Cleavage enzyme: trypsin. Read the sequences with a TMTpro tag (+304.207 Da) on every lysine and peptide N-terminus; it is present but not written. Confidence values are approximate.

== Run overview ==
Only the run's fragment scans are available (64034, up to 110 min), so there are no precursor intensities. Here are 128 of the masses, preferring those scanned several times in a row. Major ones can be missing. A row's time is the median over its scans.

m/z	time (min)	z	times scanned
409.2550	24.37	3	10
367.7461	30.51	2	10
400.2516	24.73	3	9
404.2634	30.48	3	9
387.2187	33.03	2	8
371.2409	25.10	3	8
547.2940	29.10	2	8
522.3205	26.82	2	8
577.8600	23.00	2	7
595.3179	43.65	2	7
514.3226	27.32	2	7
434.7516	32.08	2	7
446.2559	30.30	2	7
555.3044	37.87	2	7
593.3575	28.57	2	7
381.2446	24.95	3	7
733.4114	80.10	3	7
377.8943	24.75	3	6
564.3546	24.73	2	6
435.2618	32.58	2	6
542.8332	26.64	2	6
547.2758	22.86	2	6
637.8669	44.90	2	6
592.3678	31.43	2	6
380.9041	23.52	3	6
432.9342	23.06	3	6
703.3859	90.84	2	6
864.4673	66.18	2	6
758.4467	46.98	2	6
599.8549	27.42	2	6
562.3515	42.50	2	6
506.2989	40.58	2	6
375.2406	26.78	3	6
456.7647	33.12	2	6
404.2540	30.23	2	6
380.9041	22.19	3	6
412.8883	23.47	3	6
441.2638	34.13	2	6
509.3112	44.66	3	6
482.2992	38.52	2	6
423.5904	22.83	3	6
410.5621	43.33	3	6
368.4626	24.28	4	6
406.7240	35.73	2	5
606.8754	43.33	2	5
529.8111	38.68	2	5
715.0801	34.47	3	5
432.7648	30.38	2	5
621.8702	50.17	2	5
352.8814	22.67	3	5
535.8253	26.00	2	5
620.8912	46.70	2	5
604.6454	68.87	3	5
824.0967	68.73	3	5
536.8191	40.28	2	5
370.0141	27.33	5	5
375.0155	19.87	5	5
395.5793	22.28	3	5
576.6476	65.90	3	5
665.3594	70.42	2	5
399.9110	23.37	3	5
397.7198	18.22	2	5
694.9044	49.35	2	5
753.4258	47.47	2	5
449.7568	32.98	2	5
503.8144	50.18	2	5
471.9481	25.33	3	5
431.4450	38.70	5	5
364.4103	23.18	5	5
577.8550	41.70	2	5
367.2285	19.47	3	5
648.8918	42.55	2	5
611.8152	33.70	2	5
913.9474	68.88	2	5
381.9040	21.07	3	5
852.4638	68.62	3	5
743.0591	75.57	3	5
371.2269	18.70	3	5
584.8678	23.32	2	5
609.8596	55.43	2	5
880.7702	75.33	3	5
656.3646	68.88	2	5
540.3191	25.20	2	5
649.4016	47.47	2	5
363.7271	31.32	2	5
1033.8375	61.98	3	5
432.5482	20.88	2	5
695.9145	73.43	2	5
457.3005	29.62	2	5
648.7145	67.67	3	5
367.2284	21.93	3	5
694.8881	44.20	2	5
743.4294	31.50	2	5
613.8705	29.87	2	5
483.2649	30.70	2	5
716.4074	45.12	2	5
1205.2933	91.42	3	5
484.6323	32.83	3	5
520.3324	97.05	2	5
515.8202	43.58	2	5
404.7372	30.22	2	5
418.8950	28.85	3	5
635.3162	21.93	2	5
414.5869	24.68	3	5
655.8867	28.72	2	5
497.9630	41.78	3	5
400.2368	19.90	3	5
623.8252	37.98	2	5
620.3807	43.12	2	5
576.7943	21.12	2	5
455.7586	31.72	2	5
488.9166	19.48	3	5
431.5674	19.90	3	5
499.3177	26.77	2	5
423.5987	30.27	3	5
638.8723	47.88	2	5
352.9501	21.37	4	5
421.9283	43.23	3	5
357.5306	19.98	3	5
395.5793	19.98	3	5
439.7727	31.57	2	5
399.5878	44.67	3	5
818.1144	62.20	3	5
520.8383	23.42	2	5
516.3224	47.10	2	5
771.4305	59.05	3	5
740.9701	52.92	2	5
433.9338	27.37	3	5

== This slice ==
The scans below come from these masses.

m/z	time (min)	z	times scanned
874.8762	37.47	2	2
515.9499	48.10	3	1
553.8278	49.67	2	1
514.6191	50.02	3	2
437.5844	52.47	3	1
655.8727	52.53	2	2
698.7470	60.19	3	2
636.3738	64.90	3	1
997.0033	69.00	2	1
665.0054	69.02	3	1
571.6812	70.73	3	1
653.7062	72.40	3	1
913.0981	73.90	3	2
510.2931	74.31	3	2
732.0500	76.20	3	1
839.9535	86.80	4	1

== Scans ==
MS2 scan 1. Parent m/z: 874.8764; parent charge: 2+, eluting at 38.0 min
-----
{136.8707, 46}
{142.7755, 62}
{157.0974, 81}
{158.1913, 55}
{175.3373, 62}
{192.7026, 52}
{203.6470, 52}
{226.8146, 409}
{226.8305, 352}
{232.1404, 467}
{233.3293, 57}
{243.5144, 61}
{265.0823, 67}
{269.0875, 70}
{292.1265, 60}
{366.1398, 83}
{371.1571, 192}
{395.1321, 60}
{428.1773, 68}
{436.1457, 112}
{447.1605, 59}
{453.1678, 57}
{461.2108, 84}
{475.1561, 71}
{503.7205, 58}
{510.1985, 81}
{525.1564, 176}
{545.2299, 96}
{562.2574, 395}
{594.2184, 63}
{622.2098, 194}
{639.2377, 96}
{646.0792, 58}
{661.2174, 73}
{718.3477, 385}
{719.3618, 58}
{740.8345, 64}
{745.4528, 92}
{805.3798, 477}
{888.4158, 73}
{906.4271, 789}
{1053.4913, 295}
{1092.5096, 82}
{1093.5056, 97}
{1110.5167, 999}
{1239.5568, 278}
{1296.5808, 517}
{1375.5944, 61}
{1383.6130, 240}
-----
Assignments: none
Top candidate: not identified

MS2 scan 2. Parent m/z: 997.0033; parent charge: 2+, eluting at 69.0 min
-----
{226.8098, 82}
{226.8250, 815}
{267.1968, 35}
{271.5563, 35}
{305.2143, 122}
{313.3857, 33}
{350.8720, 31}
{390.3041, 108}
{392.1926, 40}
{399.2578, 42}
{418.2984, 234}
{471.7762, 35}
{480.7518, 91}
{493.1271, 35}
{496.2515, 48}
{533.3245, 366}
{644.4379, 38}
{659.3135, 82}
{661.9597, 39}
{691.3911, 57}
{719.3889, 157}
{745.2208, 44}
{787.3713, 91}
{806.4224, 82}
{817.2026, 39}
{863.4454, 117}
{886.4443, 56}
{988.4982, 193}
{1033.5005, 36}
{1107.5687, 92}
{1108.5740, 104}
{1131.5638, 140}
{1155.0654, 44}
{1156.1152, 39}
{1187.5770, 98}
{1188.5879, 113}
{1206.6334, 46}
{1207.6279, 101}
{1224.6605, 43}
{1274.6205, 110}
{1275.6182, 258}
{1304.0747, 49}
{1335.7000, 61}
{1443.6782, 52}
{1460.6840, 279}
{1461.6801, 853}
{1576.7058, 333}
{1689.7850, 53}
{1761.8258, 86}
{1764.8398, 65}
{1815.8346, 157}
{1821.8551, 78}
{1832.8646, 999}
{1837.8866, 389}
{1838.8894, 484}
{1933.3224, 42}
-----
Assignments: 533.3245 = b2, 1460.6840 = y13, 418.2984 = b1, 988.4982 = p-NH3 2+, 719.3889 = b4, 305.2143 = tag ion, 863.4454 = b6, 1188.5879 = y10 iso1, 1274.6205 = y11, 390.3041 = a1, 1108.5740 = b8 iso1, 1187.5770 = y10, 1107.5687 = b8, 787.3713 = y6, 806.4224 = b5, 659.3135 = y5, 691.3911 = a4, 886.4443 = y7, 496.2515 = y4, 1206.6334 = b9, 392.1926 = y3-NH3, 1033.5005 = y8
Top candidate: LDGESGPFVQYSYAR
Certainty: very strong, 99%

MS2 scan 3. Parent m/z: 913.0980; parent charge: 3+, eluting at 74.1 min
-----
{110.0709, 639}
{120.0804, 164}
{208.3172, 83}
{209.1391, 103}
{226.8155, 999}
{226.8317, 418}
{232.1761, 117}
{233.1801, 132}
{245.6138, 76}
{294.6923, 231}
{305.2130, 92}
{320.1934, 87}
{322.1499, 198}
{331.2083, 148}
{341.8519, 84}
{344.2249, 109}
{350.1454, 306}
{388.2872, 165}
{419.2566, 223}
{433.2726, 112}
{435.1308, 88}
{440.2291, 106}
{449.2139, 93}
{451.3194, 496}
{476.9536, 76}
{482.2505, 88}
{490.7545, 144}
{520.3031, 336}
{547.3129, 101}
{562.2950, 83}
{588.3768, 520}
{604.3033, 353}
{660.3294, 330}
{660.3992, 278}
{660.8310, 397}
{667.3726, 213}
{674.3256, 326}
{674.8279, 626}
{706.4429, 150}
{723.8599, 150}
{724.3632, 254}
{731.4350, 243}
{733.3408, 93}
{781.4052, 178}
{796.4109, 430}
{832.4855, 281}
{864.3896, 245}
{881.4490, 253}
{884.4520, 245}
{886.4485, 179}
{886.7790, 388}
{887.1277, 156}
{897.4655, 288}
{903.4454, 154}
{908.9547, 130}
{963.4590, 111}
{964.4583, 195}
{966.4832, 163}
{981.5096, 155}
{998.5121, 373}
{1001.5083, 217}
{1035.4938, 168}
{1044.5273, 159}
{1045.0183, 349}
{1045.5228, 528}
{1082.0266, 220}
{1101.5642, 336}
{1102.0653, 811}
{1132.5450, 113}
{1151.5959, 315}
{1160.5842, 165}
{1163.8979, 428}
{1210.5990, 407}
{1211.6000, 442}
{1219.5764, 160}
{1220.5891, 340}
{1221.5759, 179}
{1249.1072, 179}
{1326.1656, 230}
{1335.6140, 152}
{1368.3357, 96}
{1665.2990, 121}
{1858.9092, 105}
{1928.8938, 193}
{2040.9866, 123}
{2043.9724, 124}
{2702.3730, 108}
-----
Assignments: none
Top candidate: none found
A peptide near this m/z would explain some peaks: NTFETTPDHVLSAYKDNAAVMEGSEVGR (4+), giving 331.2083 = y3, 520.3031 = b2, 604.3033 = y6, 667.3726 = b3, 796.4109 = b4, 864.3896 = y8, 897.4655 = b5, 963.4590 = y9, 998.5121 = b6, 1210.5990 = b8, 1219.5764 = y12

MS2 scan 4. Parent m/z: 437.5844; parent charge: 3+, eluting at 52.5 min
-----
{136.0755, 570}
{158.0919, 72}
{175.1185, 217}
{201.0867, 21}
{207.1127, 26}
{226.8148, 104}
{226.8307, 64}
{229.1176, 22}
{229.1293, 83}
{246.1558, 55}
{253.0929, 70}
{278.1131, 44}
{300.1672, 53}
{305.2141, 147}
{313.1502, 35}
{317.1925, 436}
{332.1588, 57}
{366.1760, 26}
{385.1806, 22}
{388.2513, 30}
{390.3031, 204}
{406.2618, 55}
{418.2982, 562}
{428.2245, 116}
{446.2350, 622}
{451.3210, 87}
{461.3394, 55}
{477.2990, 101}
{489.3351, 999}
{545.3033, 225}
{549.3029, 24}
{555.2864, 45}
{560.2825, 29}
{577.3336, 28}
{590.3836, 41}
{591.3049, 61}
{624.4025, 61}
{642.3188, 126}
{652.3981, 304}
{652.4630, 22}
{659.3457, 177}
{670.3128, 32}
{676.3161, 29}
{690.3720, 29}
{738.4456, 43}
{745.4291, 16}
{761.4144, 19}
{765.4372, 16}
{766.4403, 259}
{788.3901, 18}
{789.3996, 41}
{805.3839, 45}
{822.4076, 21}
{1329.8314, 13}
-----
Assignments: 489.3351 = b2, 446.2350 = y4, 136.0755 = immonium Y, 418.2982 = b1, 317.1925 = y3, 652.3981 = b3, 766.4403 = b4, 545.3033 = y5, 175.1185 = y1, 390.3031 = a1, 659.3457 = y6, 305.2141 = tag ion, 642.3188 = y6-NH3, 428.2245 = y4-H2O, 229.1293 = y2-NH3, 158.0919 = y1-NH3, 624.4025 = a3, 461.3394 = a2, 246.1558 = y2, 300.1672 = y3-NH3, 805.3839 = y7-NH3, 278.1131 = int(YN), 738.4456 = a4, 229.1176 = int(VE), 201.0867 = int(EA), 822.4076 = y7
Top candidate: IAYNVEAAR
Certainty: very strong, 99%

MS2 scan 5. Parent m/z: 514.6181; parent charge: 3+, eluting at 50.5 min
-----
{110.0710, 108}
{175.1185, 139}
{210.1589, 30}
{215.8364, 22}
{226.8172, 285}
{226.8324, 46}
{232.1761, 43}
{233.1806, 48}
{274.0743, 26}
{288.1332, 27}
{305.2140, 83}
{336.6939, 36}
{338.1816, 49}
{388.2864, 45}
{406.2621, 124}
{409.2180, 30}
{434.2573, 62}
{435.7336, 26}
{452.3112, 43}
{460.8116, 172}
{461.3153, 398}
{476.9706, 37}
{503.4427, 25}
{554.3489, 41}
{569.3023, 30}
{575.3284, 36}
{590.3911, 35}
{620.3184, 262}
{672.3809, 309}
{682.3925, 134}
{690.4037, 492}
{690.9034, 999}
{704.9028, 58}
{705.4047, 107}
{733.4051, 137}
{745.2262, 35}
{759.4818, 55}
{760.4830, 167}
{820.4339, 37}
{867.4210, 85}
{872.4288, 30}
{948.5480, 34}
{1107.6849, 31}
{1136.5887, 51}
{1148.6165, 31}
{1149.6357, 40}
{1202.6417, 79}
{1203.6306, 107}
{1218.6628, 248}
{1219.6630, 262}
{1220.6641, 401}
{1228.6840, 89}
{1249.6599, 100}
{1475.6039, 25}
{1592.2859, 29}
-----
Assignments: 672.3809 = y5, 175.1185 = y1, 733.4051 = b4, 406.2621 = b1, 110.0710 = immonium H, 705.4047 = a4, 305.2140 = tag ion, 1136.5887 = y9, 336.6939 = y5 2+, 575.3284 = y4, 435.7336 = b5 2+
Top candidate: TPETHPLTWR
Certainty: strong, 90%

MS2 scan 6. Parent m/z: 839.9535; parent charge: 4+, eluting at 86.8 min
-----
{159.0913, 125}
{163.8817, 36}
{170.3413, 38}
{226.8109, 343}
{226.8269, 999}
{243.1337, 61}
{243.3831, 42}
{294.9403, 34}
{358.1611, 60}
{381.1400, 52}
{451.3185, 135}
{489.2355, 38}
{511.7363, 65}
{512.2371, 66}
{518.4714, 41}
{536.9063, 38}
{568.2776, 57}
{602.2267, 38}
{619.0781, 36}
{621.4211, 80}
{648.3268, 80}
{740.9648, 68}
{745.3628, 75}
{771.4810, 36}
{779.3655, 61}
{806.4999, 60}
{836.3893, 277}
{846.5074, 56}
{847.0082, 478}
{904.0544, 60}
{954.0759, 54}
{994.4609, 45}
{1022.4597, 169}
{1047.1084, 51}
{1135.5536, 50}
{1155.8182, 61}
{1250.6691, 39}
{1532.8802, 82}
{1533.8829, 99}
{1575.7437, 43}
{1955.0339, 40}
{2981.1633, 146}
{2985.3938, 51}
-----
Assignments: 847.0082 = y10 2+, 836.3893 = b6, 1022.4597 = b7, 451.3185 = y1, 159.0913 = immonium W, 621.4211 = y3, 648.3268 = b4, 740.9648 = y8 2+, 779.3655 = b5, 358.1611 = int(LED), 806.4999 = y5, 954.0759 = y12 2+, 1047.1084 = y14 2+, 1135.5536 = b8
Top candidate: NGGDMGWLEDATIPDELKNAGLK
Certainty: very strong, 99%

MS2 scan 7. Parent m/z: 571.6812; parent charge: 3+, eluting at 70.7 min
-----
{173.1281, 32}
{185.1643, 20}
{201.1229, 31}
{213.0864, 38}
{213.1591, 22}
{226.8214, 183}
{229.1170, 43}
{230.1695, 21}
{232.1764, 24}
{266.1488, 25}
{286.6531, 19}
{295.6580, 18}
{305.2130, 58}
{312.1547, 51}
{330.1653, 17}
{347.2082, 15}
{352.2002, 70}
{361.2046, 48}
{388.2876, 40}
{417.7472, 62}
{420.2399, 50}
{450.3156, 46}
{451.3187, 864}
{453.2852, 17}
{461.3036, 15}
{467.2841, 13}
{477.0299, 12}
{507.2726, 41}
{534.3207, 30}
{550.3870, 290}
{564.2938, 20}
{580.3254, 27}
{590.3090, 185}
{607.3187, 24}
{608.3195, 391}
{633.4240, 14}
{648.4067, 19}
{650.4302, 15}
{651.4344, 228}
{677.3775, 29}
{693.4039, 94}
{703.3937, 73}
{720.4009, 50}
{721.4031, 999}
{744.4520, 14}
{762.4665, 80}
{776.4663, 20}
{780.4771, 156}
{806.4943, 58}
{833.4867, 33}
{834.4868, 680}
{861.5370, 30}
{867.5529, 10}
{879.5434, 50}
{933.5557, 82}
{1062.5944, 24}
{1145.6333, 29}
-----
Assignments: 721.4031 = b4, 451.3187 = y1, 834.4868 = b5, 608.3195 = b3, 550.3870 = y2, 651.4344 = y3, 590.3090 = b3-H2O, 780.4771 = y4, 693.4039 = a4, 933.5557 = b6, 762.4665 = y4-H2O, 703.3937 = b4-H2O, 806.4943 = a5, 305.2130 = tag ion, 312.1547 = int(VET-H2O), 879.5434 = y5, 420.2399 = b1, 229.1170 = int(VE), 507.2726 = b2, 173.1281 = int(TV-CO), 201.1229 = int(TV), 861.5370 = y5-H2O, 1145.6333 = b8-H2O, 580.3254 = a3, 1062.5944 = b7, 213.1591 = int(LV), 185.1643 = int(LV-CO), 330.1653 = int(VET), 633.4240 = y3-H2O
Top candidate: DSTLLVETVK
Certainty: very strong, 99%

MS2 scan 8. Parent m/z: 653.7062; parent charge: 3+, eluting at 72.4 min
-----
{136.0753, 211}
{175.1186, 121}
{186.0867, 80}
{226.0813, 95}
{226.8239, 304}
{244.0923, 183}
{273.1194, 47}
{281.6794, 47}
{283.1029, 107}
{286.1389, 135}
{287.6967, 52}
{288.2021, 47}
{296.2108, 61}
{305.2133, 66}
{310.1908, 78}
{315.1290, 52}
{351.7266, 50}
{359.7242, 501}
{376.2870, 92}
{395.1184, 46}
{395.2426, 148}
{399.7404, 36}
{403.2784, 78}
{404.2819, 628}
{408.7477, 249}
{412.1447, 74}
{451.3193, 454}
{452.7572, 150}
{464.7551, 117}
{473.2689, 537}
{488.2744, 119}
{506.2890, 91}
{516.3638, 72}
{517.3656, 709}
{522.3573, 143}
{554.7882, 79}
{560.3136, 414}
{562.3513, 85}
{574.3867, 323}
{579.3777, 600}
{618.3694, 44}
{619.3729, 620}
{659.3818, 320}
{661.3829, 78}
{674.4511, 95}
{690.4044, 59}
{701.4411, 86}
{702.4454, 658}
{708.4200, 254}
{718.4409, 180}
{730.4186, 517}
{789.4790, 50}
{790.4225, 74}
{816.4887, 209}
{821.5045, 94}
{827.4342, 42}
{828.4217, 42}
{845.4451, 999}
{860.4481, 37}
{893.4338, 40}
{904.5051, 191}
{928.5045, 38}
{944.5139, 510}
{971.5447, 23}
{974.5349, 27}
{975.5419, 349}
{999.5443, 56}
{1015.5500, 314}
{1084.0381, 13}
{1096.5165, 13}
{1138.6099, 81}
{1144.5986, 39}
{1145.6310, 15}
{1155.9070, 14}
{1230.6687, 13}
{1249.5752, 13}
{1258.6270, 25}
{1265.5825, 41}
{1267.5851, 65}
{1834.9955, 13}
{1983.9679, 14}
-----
Assignments: 619.3729 = b3, 579.3777 = y3, 451.3193 = y1, 975.5419 = b7, 708.4200 = y4, 136.0753 = immonium Y, 904.5051 = b6, 718.4409 = b4, 522.3573 = y2, 286.1389 = int(VAD), 488.2744 = b2-H2O, 821.5045 = y5, 506.2890 = b2, 562.3513 = y3-NH3, 1138.6099 = b8, 305.2133 = tag ion, 690.4044 = y4-H2O, 789.4790 = b5, 281.6794 = y3-NH3 2+
Top candidate: SNLVADAYLEGAK
Certainty: very strong, 99%

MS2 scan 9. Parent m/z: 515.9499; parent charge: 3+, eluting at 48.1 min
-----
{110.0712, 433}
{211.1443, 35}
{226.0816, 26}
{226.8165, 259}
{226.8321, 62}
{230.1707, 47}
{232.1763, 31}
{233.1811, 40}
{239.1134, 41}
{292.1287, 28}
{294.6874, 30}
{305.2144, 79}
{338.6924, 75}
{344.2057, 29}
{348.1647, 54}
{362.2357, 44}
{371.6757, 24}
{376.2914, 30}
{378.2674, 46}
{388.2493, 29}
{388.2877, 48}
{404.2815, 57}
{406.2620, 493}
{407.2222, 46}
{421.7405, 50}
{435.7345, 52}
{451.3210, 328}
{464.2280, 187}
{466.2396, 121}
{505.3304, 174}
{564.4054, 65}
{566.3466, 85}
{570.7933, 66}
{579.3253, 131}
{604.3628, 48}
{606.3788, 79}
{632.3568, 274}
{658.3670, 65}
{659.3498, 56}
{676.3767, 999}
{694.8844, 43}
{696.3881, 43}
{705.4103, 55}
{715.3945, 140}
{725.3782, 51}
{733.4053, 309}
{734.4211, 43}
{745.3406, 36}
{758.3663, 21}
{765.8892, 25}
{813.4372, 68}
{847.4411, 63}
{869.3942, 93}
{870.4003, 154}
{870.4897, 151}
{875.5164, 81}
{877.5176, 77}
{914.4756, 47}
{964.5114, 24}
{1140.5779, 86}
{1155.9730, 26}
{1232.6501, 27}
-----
Compared with scan 5, the neutral mass is about 4.00 Da heavier. The peaks in common include scan 5's b1, b4 and b5 2+. Moved by the same mass, divided by the ion's charge: that scan's y4 to 579.3253, y5 to 676.3767, y5 2+ to 338.6924, y9 to 1140.5779.
Assignments: 676.3767 = y5, 406.2620 = b1, 110.0712 = immonium H, 733.4053 = b4, 632.3568 = b3, 715.3945 = b4-H2O, 579.3253 = y4, 466.2396 = y3, 1140.5779 = y9, 305.2144 = tag ion, 338.6924 = y5 2+, 813.4372 = y6, 570.7933 = y9 2+, 658.3670 = y5-H2O, 659.3498 = y5-NH3, 705.4103 = a4, 348.1647 = y2-NH3, 435.7345 = b5 2+, 604.3628 = a3, 914.4756 = y7, 378.2674 = a1, 407.2222 = y6 2+, 239.1134 = int(TH), 211.1443 = int(PL), 292.1287 = int(TW(+3.99))
Top candidate: TPETHPLTW(+3.99)R
Certainty: strong, 90%

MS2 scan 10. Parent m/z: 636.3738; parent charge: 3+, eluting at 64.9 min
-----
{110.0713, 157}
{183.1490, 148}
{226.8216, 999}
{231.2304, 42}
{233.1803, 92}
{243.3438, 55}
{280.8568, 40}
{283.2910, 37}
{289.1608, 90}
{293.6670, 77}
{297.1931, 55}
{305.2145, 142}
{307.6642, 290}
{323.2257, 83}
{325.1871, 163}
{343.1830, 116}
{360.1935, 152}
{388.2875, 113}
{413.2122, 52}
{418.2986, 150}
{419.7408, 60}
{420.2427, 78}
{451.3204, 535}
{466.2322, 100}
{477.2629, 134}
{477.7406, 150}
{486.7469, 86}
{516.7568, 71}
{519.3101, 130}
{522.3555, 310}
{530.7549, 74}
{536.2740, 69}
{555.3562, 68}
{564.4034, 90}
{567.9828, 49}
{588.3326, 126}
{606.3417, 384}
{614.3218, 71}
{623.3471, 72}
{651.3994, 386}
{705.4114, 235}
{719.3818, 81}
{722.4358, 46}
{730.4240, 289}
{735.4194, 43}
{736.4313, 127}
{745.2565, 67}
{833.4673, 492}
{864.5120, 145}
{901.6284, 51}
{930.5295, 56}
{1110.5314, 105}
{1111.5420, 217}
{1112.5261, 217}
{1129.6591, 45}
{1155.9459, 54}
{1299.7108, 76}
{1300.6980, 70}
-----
Assignments: 451.3204 = y1, 833.4673 = b5, 651.3994 = y3, 606.3417 = b3, 522.3555 = y2, 705.4114 = b4, 325.1871 = int(VQP), 864.5120 = y5, 305.2145 = tag ion, 519.3101 = b2, 588.3326 = b3-H2O, 420.2427 = b1, 930.5295 = b6
Top candidate: DVSVQPLNVEAK
Certainty: very strong, 99%

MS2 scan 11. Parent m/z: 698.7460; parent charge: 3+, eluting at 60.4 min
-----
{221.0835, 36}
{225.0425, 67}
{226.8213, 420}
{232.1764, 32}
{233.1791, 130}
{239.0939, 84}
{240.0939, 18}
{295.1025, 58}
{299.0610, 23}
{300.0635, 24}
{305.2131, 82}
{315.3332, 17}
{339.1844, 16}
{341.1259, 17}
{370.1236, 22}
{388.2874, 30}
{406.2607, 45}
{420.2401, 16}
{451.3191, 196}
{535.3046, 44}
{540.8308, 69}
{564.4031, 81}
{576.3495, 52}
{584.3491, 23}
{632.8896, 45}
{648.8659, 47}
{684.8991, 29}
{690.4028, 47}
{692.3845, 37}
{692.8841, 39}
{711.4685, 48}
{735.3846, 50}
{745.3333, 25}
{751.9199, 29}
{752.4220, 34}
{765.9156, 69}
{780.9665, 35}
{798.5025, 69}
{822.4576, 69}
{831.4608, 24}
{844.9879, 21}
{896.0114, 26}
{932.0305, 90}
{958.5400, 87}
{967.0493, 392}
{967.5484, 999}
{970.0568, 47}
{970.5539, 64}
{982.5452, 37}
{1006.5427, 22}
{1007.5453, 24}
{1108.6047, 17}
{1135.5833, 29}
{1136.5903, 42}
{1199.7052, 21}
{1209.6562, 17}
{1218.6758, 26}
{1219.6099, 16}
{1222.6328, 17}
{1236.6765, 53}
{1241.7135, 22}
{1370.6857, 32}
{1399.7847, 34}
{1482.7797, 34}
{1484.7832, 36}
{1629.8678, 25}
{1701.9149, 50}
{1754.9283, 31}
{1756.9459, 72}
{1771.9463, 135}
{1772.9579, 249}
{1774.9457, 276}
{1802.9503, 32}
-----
Assignments: 451.3191 = y1, 305.2131 = tag ion, 564.4031 = y2, 798.5025 = y4, 822.4576 = b9 2+, 765.9156 = b8 2+, 735.3846 = b4, 711.4685 = y3, 648.8659 = b6 2+, 406.2607 = b1, 535.3046 = b2, 692.8841 = b7 2+ iso1, 692.3845 = b7 2+, 584.3491 = b5 2+, 844.9879 = y9 2+
Top candidate: TEAEKESFLK
Certainty: strong, 90%

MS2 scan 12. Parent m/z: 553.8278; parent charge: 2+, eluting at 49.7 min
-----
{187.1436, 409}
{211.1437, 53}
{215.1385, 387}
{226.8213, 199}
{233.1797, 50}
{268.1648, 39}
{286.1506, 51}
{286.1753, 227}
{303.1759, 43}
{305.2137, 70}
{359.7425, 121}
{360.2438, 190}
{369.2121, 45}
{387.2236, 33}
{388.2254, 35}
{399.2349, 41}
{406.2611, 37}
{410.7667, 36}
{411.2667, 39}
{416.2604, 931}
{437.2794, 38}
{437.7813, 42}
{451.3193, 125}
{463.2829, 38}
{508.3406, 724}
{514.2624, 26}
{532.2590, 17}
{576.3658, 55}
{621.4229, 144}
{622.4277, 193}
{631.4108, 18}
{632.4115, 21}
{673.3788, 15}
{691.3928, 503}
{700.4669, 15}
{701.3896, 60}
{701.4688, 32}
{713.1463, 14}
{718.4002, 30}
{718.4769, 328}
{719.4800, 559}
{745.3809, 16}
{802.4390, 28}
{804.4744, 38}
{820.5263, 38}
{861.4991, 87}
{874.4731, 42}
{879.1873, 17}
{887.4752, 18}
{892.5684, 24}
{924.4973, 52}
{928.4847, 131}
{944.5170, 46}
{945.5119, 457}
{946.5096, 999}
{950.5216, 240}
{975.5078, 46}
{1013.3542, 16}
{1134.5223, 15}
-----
Assignments: 416.2604 = y4, 691.3928 = b4, 861.4991 = b6, 305.2137 = tag ion, 701.3896 = y7, 576.3658 = b3, 286.1506 = y3-NH3, 303.1759 = y3, 399.2349 = y4-NH3, 804.4744 = b5, 463.2829 = b2, 406.2611 = b1, 514.2624 = y5-NH3, 673.3788 = b4-H2O
Top candidate: TGLDIGAR
Certainty: very strong, 98%

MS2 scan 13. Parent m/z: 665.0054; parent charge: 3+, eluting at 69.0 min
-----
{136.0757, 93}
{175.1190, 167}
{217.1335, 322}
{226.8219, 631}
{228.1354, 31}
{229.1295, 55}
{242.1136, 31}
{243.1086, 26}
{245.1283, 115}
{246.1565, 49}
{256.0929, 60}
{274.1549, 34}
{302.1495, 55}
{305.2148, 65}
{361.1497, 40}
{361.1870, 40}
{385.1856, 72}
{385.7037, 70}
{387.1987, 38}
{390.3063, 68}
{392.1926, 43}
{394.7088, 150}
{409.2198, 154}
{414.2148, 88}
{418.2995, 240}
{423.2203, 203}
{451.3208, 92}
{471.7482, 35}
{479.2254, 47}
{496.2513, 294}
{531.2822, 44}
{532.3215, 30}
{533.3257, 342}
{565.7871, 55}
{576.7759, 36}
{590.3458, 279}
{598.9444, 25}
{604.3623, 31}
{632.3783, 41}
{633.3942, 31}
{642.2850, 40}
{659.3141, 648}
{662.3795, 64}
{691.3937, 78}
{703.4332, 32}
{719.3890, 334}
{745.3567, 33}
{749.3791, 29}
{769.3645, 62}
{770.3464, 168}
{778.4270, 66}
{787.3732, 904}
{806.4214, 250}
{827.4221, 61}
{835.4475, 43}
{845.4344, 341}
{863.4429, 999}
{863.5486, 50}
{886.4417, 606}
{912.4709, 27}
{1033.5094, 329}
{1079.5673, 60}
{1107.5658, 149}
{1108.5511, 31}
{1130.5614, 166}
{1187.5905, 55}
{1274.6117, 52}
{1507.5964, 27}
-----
The same neutral mass as scan 2, at another charge and at about the same time. The peaks in common include scan 2's b8, y4, y5, y6, y7, y8, y10 and y11.
Assignments: 863.4429 = b6, 787.3732 = y6, 659.3141 = y5, 886.4417 = y7, 533.3257 = b2, 845.4344 = b6-H2O, 719.3890 = b4, 1033.5094 = y8, 217.1335 = int(PF-CO), 496.2513 = y4, 590.3458 = b3, 806.4214 = b5, 418.2995 = b1, 770.3464 = y6-NH3, 175.1190 = y1, 1130.5614 = y9, 409.2198 = y3, 1107.5658 = b8, 245.1283 = int(PF), 136.0757 = immonium Y, 691.3937 = a4, 385.1856 = y6-H2O 2+, 390.3063 = a1, 778.4270 = a5, 305.2148 = tag ion, 769.3645 = y6-H2O, 1079.5673 = a8, 1187.5905 = y10, 229.1295 = y2-NH3, 302.1495 = int(GPF), 565.7871 = y9 2+, 1274.6117 = y11, 246.1565 = y2, 479.2254 = y4-NH3, 835.4475 = a6, 392.1926 = y3-NH3, 642.2850 = y5-NH3, 242.1136 = int(SGP), 228.1354 = int(VQ)
Top candidate: LDGESGPFVQYSYAR
Certainty: very strong, 99%

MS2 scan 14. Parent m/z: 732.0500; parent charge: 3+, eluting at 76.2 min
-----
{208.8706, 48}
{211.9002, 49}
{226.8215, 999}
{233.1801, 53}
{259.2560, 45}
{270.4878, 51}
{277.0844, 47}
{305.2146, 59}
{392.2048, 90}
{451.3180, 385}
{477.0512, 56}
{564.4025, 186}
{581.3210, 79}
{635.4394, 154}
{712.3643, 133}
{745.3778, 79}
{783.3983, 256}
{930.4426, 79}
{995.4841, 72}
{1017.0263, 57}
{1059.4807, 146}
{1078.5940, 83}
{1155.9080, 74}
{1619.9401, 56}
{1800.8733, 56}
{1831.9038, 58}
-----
Assignments: 451.3180 = y1, 783.3983 = b4, 564.4025 = y2, 635.4394 = y3, 1059.4807 = b6, 712.3643 = b3, 930.4426 = b5, 581.3210 = b2, 995.4841 = b6-CH4SO, 305.2146 = tag ion, 277.0844 = int(M(+15.99)E)
Top candidate: FEMAM(+15.99)ELGNSEAIK
Certainty: very strong, 99%

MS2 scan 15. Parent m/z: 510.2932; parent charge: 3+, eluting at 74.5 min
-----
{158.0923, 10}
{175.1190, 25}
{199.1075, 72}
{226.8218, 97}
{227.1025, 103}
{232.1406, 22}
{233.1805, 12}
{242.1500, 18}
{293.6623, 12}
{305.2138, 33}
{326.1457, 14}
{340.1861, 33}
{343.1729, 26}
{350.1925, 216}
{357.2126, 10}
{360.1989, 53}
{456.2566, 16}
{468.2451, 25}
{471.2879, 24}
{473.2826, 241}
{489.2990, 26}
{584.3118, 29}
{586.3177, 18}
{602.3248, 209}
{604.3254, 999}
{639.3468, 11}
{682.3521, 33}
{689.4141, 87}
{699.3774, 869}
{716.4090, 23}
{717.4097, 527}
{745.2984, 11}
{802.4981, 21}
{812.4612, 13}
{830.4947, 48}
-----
Assignments: 604.3254 = b3, 699.3774 = y6, 717.4097 = b4, 473.2826 = y4, 350.1925 = y6 2+, 602.3248 = y5, 227.1025 = int(PE), 689.4141 = a4, 199.1075 = int(PE-CO), 360.1989 = y3, 830.4947 = b5, 305.2138 = tag ion, 340.1861 = int(IPE), 682.3521 = y6-NH3, 584.3118 = y5-H2O, 489.2990 = b2, 343.1729 = y3-NH3, 175.1190 = y1, 468.2451 = int(PELQ), 471.2879 = b2-H2O, 232.1406 = y2, 802.4981 = a5, 586.3177 = b3-H2O, 242.1500 = int(LQ), 456.2566 = y4-NH3, 812.4612 = y7, 158.0923 = y1-NH3
Top candidate: PSDLIPELQGR
Certainty: very strong, 99%

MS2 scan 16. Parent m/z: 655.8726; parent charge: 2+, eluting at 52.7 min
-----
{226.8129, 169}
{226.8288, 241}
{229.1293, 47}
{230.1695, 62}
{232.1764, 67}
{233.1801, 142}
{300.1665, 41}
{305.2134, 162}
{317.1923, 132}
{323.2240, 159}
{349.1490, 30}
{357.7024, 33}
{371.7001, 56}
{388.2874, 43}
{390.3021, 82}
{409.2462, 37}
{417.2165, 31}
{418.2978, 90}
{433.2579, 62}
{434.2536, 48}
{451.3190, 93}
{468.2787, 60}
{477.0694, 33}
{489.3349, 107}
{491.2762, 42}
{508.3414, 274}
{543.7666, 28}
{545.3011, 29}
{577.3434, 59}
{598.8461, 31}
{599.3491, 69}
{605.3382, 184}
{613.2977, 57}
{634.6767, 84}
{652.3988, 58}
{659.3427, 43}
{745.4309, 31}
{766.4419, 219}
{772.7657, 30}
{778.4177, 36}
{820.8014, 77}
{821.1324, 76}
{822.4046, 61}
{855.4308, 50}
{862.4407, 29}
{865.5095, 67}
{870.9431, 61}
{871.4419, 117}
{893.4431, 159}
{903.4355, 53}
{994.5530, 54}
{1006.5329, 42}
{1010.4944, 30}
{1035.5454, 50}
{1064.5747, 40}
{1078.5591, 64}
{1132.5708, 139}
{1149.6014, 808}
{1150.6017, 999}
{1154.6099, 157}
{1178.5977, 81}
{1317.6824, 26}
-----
Same neutral mass as scan 4, at another charge and at about the same time. Recurring here: scan 4's b1, b2, b3, b4, y3, y5, y6 and y7.
Assignments: 766.4419 = b4, 305.2134 = tag ion, 893.4431 = y8, 317.1923 = y3, 489.3349 = b2, 418.2978 = b1, 390.3021 = a1, 865.5095 = b5, 822.4046 = y7, 652.3988 = b3, 994.5530 = b6, 229.1293 = y2-NH3, 659.3427 = y6, 300.1665 = y3-NH3, 545.3011 = y5
Top candidate: IAYNVEAAR
Certainty: very strong, 99%

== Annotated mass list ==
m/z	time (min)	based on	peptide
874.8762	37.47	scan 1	unlabelled
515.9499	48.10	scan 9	TPETHPLTW(+3.99)R
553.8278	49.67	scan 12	TGLDIGAR
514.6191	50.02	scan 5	TPETHPLTWR
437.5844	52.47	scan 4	IAYNVEAAR
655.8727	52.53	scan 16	IAYNVEAAR
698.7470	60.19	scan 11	TEAEKESFLK
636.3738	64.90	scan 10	DVSVQPLNVEAK
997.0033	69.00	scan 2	LDGESGPFVQYSYAR
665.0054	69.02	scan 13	LDGESGPFVQYSYAR
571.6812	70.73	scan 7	DSTLLVETVK
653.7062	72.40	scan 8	SNLVADAYLEGAK
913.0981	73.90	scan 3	unlabelled
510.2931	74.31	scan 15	PSDLIPELQGR
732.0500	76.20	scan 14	FEMAM(+15.99)ELGNSEAIK
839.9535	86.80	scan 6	NGGDMGWLEDATIPDELKNAGLK